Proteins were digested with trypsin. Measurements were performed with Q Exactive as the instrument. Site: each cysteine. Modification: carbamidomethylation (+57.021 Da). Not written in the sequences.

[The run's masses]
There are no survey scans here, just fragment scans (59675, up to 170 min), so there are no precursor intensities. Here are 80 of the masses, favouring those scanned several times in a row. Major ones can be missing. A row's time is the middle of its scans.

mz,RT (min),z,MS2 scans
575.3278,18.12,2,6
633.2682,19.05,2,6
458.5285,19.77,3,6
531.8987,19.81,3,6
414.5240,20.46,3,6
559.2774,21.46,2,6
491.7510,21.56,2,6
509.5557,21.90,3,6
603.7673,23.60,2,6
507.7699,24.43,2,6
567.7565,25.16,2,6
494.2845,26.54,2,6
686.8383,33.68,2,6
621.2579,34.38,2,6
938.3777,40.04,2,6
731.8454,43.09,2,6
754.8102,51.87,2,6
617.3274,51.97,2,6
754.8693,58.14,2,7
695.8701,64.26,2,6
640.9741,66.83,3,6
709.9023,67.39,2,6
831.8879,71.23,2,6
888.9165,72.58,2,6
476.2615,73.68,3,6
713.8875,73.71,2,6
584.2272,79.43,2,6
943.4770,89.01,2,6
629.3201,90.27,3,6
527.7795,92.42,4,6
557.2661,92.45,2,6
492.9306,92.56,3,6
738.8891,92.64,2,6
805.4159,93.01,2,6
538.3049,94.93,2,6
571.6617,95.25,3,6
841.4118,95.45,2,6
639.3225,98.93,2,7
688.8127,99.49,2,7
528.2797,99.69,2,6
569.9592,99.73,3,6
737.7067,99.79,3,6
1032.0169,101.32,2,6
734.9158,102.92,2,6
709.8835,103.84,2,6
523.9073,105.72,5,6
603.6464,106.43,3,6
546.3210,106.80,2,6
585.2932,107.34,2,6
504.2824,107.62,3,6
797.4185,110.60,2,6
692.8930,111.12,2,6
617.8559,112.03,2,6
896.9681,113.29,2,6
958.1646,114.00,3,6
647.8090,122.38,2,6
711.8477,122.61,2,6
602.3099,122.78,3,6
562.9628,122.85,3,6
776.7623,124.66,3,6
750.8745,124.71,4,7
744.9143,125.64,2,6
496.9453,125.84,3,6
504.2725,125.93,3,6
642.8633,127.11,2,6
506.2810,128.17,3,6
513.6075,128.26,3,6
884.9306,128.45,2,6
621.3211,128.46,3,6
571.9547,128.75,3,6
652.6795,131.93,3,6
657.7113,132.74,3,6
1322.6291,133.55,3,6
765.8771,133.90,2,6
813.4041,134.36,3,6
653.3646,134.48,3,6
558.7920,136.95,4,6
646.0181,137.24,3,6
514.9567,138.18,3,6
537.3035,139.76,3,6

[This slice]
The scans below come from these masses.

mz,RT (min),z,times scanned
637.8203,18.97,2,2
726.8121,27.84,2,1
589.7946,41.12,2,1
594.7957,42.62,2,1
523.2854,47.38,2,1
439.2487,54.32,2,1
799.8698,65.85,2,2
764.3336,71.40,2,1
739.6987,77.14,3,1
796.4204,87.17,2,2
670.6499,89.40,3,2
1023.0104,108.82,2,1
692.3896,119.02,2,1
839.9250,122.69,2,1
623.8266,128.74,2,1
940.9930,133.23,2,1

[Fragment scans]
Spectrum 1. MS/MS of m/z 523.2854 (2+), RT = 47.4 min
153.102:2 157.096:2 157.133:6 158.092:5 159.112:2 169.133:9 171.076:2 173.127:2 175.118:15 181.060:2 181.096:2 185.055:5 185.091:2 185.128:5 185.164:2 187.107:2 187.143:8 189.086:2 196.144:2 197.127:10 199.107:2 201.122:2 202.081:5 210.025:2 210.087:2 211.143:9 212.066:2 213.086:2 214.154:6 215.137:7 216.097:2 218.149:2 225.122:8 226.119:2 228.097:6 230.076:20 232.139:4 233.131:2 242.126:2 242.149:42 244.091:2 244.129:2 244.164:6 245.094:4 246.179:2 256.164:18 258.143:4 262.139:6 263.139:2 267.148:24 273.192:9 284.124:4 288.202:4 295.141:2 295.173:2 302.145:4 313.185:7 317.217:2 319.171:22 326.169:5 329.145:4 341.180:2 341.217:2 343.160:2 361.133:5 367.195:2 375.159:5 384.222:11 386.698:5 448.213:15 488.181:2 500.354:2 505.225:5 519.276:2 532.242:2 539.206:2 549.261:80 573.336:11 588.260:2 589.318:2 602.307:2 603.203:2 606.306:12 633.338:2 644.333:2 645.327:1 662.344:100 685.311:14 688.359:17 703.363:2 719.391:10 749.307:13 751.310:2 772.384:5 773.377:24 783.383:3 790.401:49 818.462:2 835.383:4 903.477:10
Peaks accounted for:
y(1) 175.118
y(2) 232.139
y(3) 319.171
y(4) 448.213
y(5) 549.261
y(6) 662.344
y(7) 790.401
y(8) 903.477
b(3) 256.164
b(4) 384.222
y(1)-NH3 158.092
y(3)-NH3 302.145
y(6)-H2O 644.333
y(7)-H2O 772.384
y(7)-NH3 773.377
y(7)-H2O++ 386.698
b(4)-NH3 367.195
int. AL-CO 157.133
int. AL 185.128
int. IT-CO 187.143
int. IT-H2O 197.127
int. LQ-CO 214.154
int. IT 215.137
int. LQ 242.149
int. ALQ 313.185
Match: AALQITESGR
Match confidence: confident, 99%

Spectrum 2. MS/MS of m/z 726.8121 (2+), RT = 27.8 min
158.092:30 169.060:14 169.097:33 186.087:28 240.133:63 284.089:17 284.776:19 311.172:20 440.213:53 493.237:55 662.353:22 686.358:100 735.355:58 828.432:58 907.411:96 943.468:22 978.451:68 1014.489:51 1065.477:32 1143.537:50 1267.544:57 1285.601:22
Peaks accounted for:
y(5) 493.237
y(7) 735.355
y(9) 907.411
y(10) 978.451
y(11) 1065.477
y(13) 1267.544
b(2) 186.087
b(2)-NH3 169.060
b(3)-NH3 284.089
a(2) 158.092
Match: NADSSAGDLESGSSR
Match confidence: fairly confident, 90%

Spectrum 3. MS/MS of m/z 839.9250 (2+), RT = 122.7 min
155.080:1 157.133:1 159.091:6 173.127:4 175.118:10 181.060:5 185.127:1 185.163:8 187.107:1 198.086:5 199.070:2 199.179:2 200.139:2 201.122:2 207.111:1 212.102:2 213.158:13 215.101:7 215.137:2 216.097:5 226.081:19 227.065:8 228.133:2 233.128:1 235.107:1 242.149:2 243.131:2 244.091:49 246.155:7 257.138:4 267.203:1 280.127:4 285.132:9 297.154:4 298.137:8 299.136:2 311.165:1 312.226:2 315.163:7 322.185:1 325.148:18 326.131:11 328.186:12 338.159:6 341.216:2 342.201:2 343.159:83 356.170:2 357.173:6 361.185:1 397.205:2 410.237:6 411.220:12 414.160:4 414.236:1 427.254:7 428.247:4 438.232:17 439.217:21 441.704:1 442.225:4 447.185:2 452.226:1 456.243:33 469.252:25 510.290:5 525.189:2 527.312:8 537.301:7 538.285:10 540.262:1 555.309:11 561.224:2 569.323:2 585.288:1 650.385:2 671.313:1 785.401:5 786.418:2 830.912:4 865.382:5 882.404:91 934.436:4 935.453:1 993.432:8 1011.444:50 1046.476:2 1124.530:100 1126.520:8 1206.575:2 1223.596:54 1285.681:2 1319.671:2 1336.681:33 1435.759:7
Peaks accounted for:
y(1) 175.118
y(2) 322.185
y(3) 469.252
y(5) 671.313
y(7) 882.404
y(7)++ 441.704
y(8) 1011.444
y(9) 1124.530
y(10) 1223.596
y(11) 1336.681
y(12) 1435.759
b(2) 244.091
b(3) 343.159
b(4) 456.243
b(5) 555.309
y(3)-NH3 452.226
y(7)-NH3 865.382
y(8)-H2O 993.432
y(10)-NH3 1206.575
b(2)-H2O 226.081
b(2)-NH3 227.065
b(3)-H2O 325.148
b(3)-NH3 326.131
b(4)-H2O 438.232
b(4)-NH3 439.217
b(5)-H2O 537.301
b(5)-NH3 538.285
b(6)-H2O 650.385
a(2) 216.097
a(3) 315.163
a(4) 428.247
a(5) 527.312
p-H2O++ 830.912
int. VL-CO 185.163
int. DV-CO 187.107
int. PN 212.102
int. VL 213.158
int. DV 215.101
int. IE-CO 215.137
int. IE 243.131
int. VLV 312.226
int. DVL 328.186
int. VIE 342.201
int. PNSD 414.160
int. DVLV 427.254
int. PNSDF 561.224
Match: QDVLVIEPNSDFFR
Match confidence: confident, 99%

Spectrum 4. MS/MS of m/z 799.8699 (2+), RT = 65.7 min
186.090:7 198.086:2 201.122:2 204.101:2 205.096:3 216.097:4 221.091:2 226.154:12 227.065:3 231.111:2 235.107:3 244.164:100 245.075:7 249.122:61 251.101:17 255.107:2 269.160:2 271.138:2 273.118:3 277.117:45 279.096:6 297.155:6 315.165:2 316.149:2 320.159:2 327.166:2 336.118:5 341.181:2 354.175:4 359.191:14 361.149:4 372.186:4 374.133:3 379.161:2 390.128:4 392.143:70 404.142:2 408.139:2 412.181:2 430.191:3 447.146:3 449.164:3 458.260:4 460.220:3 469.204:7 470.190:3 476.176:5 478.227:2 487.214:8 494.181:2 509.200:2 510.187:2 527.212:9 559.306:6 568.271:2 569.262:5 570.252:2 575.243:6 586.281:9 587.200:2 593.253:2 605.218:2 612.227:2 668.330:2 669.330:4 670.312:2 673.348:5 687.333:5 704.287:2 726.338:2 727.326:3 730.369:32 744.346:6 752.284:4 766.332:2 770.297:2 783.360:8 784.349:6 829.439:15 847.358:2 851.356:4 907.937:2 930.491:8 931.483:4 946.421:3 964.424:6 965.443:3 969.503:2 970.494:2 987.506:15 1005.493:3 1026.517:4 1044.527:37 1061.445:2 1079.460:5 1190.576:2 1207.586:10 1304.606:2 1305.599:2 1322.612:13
Peaks accounted for:
y(2) 244.164
y(3) 359.191
y(4) 458.260
y(5) 559.306
y(6) 673.348
y(7) 730.369
y(8) 829.439
y(9) 930.491
y(10) 987.506
y(11) 1044.527
y(12) 1207.586
y(13) 1322.612
y(14)++ 726.338
b(2) 277.117
b(3) 392.143
b(5) 612.227
b(7) 770.297
y(2)-H2O 226.154
y(3)-H2O 341.181
y(10)-H2O 969.503
y(11)-H2O 1026.517
y(13)-H2O 1304.606
y(13)-NH3 1305.599
b(3)-H2O 374.133
b(7)-H2O 752.284
b(8)-H2O 851.356
a(2) 249.122
int. NT-H2O 198.086
int. TV 201.122
int. NT 216.097
int. YG 221.091
int. ED-H2O 227.065
int. ED 245.075
int. DY-CO 251.101
int. GNT-H2O 255.107
int. VGN 271.138
int. GNT 273.118
int. DY 279.096
int. NTV-H2O 297.155
int. NTV 315.165
int. TVD 316.149
int. DYG 336.118
int. TVGN 372.186
int. YGGT 379.161
int. EDY-H2O 390.128
int. EDY 408.139
int. NTVD 430.191
Match: FEDYGGTVGNTVDPK
Match confidence: confident, 99%

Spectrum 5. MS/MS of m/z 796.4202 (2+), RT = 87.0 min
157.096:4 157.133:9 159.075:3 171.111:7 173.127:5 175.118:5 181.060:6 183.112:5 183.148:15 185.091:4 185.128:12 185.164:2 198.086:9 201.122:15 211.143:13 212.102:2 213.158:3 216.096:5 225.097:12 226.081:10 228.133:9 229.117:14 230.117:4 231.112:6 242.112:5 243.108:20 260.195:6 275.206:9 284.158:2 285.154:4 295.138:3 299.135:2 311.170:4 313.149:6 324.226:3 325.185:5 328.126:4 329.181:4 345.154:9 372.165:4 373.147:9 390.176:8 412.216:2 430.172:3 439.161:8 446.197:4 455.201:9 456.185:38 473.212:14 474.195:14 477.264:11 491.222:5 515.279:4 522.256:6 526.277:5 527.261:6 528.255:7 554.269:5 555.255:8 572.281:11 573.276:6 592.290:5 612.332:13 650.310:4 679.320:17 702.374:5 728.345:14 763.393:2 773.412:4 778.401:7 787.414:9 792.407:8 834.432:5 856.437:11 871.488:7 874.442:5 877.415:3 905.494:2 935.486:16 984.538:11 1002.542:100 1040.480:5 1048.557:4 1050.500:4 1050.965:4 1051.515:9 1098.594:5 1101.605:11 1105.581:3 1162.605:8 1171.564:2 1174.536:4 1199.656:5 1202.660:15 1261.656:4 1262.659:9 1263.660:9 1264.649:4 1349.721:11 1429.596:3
Peaks accounted for:
y(2) 260.195
y(4) 522.256
y(5) 650.310
y(6) 763.393
y(7) 834.432
y(8) 935.486
y(9) 1048.557
y(10) 1105.581
y(11) 1162.605
y(12) 1263.660
b(2) 171.111
b(3) 228.133
b(4) 329.181
y(8)-CH4SO 871.488
y(12)-CH4SO 1199.656
b(4)-H2O 311.170
b(5)-H2O 412.216
p-H2O++ 787.414
Match: VAGTTGGITALQM[+15.9949]DIK
Match confidence: fairly confident, 90%

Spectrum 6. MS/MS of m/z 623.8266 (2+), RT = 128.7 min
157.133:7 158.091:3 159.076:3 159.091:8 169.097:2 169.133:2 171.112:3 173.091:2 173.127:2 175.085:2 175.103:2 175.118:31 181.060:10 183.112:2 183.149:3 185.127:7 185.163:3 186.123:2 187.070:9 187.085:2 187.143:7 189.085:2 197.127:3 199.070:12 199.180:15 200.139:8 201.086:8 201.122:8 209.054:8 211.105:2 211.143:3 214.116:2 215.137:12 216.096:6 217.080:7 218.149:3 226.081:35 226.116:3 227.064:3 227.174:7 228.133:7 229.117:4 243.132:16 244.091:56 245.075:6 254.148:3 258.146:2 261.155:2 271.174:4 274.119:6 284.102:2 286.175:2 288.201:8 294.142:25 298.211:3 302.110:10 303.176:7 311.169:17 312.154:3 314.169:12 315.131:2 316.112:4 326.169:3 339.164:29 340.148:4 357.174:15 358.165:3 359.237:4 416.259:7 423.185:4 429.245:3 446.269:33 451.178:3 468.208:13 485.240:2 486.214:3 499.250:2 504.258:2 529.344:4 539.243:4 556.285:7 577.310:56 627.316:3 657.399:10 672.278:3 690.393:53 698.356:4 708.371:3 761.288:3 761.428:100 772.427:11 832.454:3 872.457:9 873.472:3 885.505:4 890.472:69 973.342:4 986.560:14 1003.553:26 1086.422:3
Peaks accounted for:
y(1) 175.118
y(2) 288.201
y(3) 359.237
y(4) 446.269
y(5) 577.310
y(6) 690.393
y(7) 761.428
y(8) 890.472
y(9) 1003.553
b(2) 244.091
b(3) 357.174
b(4) 486.214
y(1)-NH3 158.091
y(2)-NH3 271.174
y(4)-NH3 429.245
y(8)-H2O 872.457
b(2)-H2O 226.081
b(2)-NH3 227.064
b(3)-H2O 339.164
b(3)-NH3 340.148
b(4)-H2O 468.208
b(5)-H2O 539.243
a(2) 216.096
int. AL-CO 157.133
int. SA 159.076
int. EA-CO 173.091
int. AL 185.127
int. NL-CO 200.139
int. EA 201.086
int. LE-CO 215.137
int. NL 228.133
int. LE 243.132
int. LEA 314.169
Match: ENLEALMSALR
Match confidence: confident, 99%

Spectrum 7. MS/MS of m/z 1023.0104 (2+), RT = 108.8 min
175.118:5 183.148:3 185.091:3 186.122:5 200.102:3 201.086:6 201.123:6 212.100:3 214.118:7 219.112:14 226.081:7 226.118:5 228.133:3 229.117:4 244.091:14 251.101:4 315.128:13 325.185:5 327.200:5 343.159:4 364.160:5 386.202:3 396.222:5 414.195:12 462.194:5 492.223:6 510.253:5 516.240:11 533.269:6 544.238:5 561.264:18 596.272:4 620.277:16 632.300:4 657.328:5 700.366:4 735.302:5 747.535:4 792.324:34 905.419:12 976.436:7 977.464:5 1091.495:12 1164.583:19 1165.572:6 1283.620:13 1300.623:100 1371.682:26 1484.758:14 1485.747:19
Peaks accounted for:
y(3) 364.160
y(4) 492.223
y(5) 620.277
y(6) 735.302
y(7) 792.324
y(8) 905.419
y(9) 976.436
y(12) 1300.623
y(13) 1371.682
y(14) 1484.758
b(2) 219.112
b(4) 462.194
b(5) 561.264
y(12)-NH3 1283.620
b(5)-NH3 544.238
b(6)-NH3 657.328
a(5) 533.269
int. NV-CO 186.122
int. AE 201.086
int. NV 214.118
int. EN-H2O 226.081
int. IN 228.133
int. EN 244.091
int. AEN 315.128
int. PIN 325.185
int. NVL 327.200
int. ENV 343.159
int. APIN 396.222
int. AENV 414.195
Match: FAENVLAPINAIGDQQGCK
Match confidence: confident, 99%

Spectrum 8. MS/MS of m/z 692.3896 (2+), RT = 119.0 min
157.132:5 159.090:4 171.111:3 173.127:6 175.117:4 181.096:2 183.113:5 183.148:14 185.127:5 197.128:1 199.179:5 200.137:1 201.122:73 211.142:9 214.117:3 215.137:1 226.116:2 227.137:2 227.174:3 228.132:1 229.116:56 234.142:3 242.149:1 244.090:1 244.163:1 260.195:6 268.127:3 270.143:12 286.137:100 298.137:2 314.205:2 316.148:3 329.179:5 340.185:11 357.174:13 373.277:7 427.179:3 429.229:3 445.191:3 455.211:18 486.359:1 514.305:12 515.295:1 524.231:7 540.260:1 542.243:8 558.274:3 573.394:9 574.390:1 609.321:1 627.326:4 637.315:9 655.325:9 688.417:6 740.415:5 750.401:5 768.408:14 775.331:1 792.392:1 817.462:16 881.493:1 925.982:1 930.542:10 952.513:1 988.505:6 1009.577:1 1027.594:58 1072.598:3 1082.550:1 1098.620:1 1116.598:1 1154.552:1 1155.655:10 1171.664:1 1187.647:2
Peaks accounted for:
y(2) 260.195
y(3) 373.277
y(4) 486.359
y(5) 573.394
y(6) 688.417
y(7) 817.462
y(8) 930.542
y(9) 1027.594
y(9)++ 514.305
y(10) 1098.620
y(11) 1155.655
b(2) 229.116
b(3) 286.137
b(4) 357.174
y(9)-H2O 1009.577
b(3)-H2O 268.127
a(2) 201.122
a(4) 329.179
int. LG 171.111
int. PL-CO 183.148
int. IL-CO 199.179
int. PL 211.142
int. GAP 226.116
int. IL 227.174
int. LGA 242.149
int. DSI-H2O 298.137
int. SIL 314.205
int. DSI 316.148
int. PLE 340.185
int. DSIL 429.229
int. LEDS 445.191
int. PLED 455.211
int. PLEDS 542.243
int. PLEDSI 655.325
Match: DLGAPLEDSILIK
Match confidence: confident, 99%

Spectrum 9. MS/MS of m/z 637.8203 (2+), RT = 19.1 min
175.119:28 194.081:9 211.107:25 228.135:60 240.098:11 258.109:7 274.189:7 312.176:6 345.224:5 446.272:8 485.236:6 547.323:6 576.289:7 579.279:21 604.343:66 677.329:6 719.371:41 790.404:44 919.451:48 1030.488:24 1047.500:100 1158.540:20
Peaks accounted for:
y(1) 175.119
y(2) 274.189
y(3) 345.224
y(4) 446.272
y(5) 547.323
y(6) 604.343
y(7) 719.371
y(8) 790.404
y(9) 919.451
y(10) 1047.500
b(2) 228.135
b(4) 485.236
y(10)-NH3 1030.488
y(11)-NH3 1158.540
y(11)-H2O++ 579.279
b(2)-NH3 211.107
int. QE-H2O 240.098
int. QE 258.109
Match: VQQEADGTTAVR
Match confidence: confident, 99%

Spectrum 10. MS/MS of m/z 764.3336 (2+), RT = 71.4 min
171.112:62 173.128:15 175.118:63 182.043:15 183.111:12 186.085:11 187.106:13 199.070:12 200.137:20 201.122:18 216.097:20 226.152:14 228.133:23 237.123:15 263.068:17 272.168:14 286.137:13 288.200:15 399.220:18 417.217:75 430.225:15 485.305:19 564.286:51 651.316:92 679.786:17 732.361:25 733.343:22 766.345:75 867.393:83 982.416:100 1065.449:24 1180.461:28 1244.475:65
Peaks accounted for:
y(1) 175.118
y(4) 417.217
y(5) 564.286
y(6) 651.316
y(7) 766.345
y(8) 867.393
y(9) 982.416
y(11) 1244.475
b(2) 171.112
b(4) 399.220
y(10)-CH4SO 1065.449
int. GQ 186.085
int. DM[+15.9949] 263.068
int. GLD 286.137
Match: IGLDM[+15.9949]DTDSFGGQR
Match confidence: fairly confident, 90%

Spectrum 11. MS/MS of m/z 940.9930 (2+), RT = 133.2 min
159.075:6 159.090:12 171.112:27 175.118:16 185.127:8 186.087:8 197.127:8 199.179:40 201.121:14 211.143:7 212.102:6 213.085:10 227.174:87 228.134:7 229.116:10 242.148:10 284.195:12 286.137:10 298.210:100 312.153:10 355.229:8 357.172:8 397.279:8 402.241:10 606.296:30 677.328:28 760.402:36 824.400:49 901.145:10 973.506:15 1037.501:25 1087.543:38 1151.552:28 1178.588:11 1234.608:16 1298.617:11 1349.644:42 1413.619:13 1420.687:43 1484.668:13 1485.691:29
Peaks accounted for:
y(1) 175.118
y(3) 402.241
y(5) 606.296
y(6) 677.328
y(7) 824.400
y(9) 1037.501
y(10) 1151.552
y(11) 1298.617
y(12) 1413.619
y(13) 1484.668
b(2) 227.174
b(3) 298.210
b(4) 397.279
y(7)-CH4SO 760.402
y(9)-CH4SO 973.506
y(12)-CH4SO 1349.644
y(13)-CH4SO 1420.687
a(2) 199.179
int. AV 171.112
int. LA 185.127
int. NL 228.134
int. AVA 242.148
int. LAV 284.195
int. VAD 286.137
int. LAVA 355.229
int. AVAD 357.172
Match: LLAVADFNNVFAGM[+15.9949]NLR
Match confidence: fairly confident, 90%

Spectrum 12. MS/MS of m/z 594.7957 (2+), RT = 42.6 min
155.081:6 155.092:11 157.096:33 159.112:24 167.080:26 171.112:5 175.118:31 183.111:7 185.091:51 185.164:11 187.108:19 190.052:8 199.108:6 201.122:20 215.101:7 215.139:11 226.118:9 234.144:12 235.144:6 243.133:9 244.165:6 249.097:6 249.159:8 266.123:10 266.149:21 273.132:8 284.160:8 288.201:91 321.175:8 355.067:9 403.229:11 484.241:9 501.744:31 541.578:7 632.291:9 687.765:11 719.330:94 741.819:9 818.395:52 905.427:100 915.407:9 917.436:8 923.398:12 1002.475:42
Peaks accounted for:
y(1) 175.118
y(2) 288.201
y(3) 403.229
y(5) 632.291
y(6) 719.330
y(7) 818.395
y(8) 905.427
y(9) 1002.475
y(9)++ 501.744
b(2) 187.108
b(3) 284.160
b(3)-H2O 266.149
a(2) 159.112
int. SP-CO 157.096
int. SP-H2O 167.080
int. SP 185.091
Match: VSPSVSNDDLR
Match confidence: confident, 99%

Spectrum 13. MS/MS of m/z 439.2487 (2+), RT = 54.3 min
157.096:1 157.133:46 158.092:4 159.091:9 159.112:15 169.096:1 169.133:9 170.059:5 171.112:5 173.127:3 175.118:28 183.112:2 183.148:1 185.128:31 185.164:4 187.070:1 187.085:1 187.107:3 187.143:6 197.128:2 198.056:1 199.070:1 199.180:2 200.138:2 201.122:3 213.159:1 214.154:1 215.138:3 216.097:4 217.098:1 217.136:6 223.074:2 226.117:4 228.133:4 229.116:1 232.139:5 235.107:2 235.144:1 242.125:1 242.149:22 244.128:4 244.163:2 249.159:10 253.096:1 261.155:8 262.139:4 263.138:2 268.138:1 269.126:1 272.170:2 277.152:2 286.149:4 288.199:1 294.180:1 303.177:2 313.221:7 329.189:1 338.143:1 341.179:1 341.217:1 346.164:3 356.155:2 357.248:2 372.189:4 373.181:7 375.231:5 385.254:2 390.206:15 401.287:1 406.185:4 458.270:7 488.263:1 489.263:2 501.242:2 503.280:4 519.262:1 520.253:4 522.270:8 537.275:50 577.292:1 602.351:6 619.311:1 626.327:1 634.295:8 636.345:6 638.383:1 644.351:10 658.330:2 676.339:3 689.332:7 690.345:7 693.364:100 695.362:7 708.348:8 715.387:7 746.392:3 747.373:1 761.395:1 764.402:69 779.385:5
Peaks accounted for:
y(1) 175.118
y(2) 303.177
y(3) 390.206
y(4) 537.275
y(5) 636.345
y(6) 693.364
y(7) 764.402
b(2) 185.128
b(3) 242.149
b(4) 341.217
y(1)-NH3 158.092
y(2)-NH3 286.149
y(3)-NH3 373.181
y(4)-H2O 519.262
y(4)-NH3 520.253
y(5)-NH3 619.311
y(6)-NH3 676.339
y(7)-H2O 746.392
y(7)-NH3 747.373
a(2) 157.133
a(3) 214.154
a(4) 313.221
int. GV 157.096
int. SQ 216.097
int. FS-H2O 217.098
int. AGV 228.133
int. FS 235.107
Match: IAGVFSQR
Match confidence: confident, 99%

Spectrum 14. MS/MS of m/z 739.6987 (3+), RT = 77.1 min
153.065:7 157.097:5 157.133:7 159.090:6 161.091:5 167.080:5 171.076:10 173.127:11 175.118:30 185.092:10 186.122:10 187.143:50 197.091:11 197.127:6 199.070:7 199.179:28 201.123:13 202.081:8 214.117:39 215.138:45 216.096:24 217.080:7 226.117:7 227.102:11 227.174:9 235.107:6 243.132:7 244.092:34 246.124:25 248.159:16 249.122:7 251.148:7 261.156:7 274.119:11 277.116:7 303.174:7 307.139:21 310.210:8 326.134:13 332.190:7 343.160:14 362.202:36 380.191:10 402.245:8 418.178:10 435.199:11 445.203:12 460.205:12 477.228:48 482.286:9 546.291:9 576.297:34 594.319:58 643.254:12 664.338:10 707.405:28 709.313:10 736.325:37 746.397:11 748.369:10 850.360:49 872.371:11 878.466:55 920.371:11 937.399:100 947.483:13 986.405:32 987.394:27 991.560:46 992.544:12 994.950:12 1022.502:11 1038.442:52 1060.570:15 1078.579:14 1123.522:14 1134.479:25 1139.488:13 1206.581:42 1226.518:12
Peaks accounted for:
y(2) 248.159
y(3) 362.202
y(4) 477.228
y(5) 576.297
y(6) 736.325
y(7) 850.360
y(8) 937.399
y(9) 1038.442
y(10) 1139.488
y(11) 1226.518
b(2) 215.138
b(5) 594.319
b(6) 707.405
b(9) 878.466
b(10) 991.560
b(11) 1078.579
y(4)-NH3 460.205
y(8)-NH3 920.371
b(2)-H2O 197.127
b(3)-H2O 310.210
b(11)-H2O 1060.570
a(2) 187.143
int. LS-CO 173.127
int. LS 201.123
int. SN 202.081
int. NT 216.096
int. LE 243.132
int. HI 251.148
int. LEH 380.191
Match: ITLEHIGGGLSTTSNCVDNTK
Match confidence: confident, 99%

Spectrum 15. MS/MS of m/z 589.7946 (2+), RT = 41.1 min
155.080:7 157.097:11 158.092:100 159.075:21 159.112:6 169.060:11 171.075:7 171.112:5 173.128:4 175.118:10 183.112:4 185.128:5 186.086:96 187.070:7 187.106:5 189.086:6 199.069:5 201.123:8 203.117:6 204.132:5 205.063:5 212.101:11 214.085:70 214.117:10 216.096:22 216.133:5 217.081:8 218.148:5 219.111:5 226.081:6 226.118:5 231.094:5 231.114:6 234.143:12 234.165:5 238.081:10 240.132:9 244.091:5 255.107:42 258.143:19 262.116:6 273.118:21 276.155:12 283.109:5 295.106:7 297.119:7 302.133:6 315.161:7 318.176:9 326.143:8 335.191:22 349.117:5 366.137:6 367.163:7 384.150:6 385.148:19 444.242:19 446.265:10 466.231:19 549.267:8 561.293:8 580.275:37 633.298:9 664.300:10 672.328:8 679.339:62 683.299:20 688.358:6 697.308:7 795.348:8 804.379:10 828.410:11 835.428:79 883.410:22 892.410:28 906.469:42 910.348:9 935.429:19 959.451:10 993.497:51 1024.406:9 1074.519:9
Peaks accounted for:
y(2) 234.143
y(3) 335.191
y(4) 466.231
y(5) 580.275
y(6) 679.339
y(8) 835.428
y(9) 906.469
y(10) 993.497
b(2) 186.086
b(3) 273.118
y(2)-H2O 216.133
b(2)-NH3 169.060
b(3)-H2O 255.107
b(4)-H2O 326.143
b(5)-NH3 384.150
a(2) 158.092
int. GV 157.097
int. AS 159.075
int. TS-H2O 171.075
int. TS 189.086
int. VN 214.117
int. SAG 216.096
Match: NASAGVVNMTSK
Match confidence: confident, 99%

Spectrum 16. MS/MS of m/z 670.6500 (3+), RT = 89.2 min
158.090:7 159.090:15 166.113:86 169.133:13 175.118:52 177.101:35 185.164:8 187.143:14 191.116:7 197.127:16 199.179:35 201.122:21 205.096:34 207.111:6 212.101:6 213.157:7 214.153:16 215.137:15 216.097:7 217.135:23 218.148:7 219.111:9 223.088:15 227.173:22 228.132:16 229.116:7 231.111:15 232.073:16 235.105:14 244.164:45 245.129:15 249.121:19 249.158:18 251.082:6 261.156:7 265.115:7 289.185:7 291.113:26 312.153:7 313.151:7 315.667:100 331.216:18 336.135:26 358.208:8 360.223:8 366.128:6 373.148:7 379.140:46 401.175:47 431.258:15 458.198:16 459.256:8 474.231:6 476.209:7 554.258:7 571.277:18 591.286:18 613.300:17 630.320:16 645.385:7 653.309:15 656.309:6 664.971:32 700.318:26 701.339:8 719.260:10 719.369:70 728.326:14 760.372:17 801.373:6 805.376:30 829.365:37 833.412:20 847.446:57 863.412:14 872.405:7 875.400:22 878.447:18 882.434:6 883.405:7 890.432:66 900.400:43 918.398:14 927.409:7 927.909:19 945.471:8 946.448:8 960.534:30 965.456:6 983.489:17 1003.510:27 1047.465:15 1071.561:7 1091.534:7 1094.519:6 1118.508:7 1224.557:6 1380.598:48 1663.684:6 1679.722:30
Peaks accounted for:
y(1) 175.118
y(2) 331.216
y(2)++ 166.113
y(5) 630.320
y(5)++ 315.667
y(10)++ 591.286
y(14)++ 805.376
y(16)++ 927.409
b(3) 401.175
b(4) 458.198
b(5) 571.277
b(6) 700.318
b(7) 829.365
b(8) 900.400
b(9) 1047.465
b(10) 1118.508
b(12) 1380.598
b(15) 1679.722
b(16)++ 918.398
y(1)-NH3 158.090
y(5)-NH3 613.300
y(6)-NH3 728.326
y(7)-NH3 875.400
y(8)-NH3 946.448
b(5)-NH3 554.258
a(7) 801.373
a(8) 872.405
p-NH3+++ 664.971
Match: REDGIEEAFAFDSPDRR
Match confidence: confident, 99%

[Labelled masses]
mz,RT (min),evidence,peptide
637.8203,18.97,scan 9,VQQEADGTTAVR
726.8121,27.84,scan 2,NADSSAGDLESGSSR
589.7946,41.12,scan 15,NASAGVVNMTSK
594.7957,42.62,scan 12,VSPSVSNDDLR
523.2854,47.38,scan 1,AALQITESGR
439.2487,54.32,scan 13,IAGVFSQR
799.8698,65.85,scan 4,FEDYGGTVGNTVDPK
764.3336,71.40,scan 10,IGLDM[+15.9949]DTDSFGGQR
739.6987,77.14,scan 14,ITLEHIGGGLSTTSNCVDNTK
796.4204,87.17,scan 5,VAGTTGGITALQM[+15.9949]DIK
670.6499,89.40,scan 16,REDGIEEAFAFDSPDRR
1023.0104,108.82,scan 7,FAENVLAPINAIGDQQGCK
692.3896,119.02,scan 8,DLGAPLEDSILIK
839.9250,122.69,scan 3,QDVLVIEPNSDFFR
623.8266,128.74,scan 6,ENLEALMSALR
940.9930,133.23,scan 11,LLAVADFNNVFAGM[+15.9949]NLR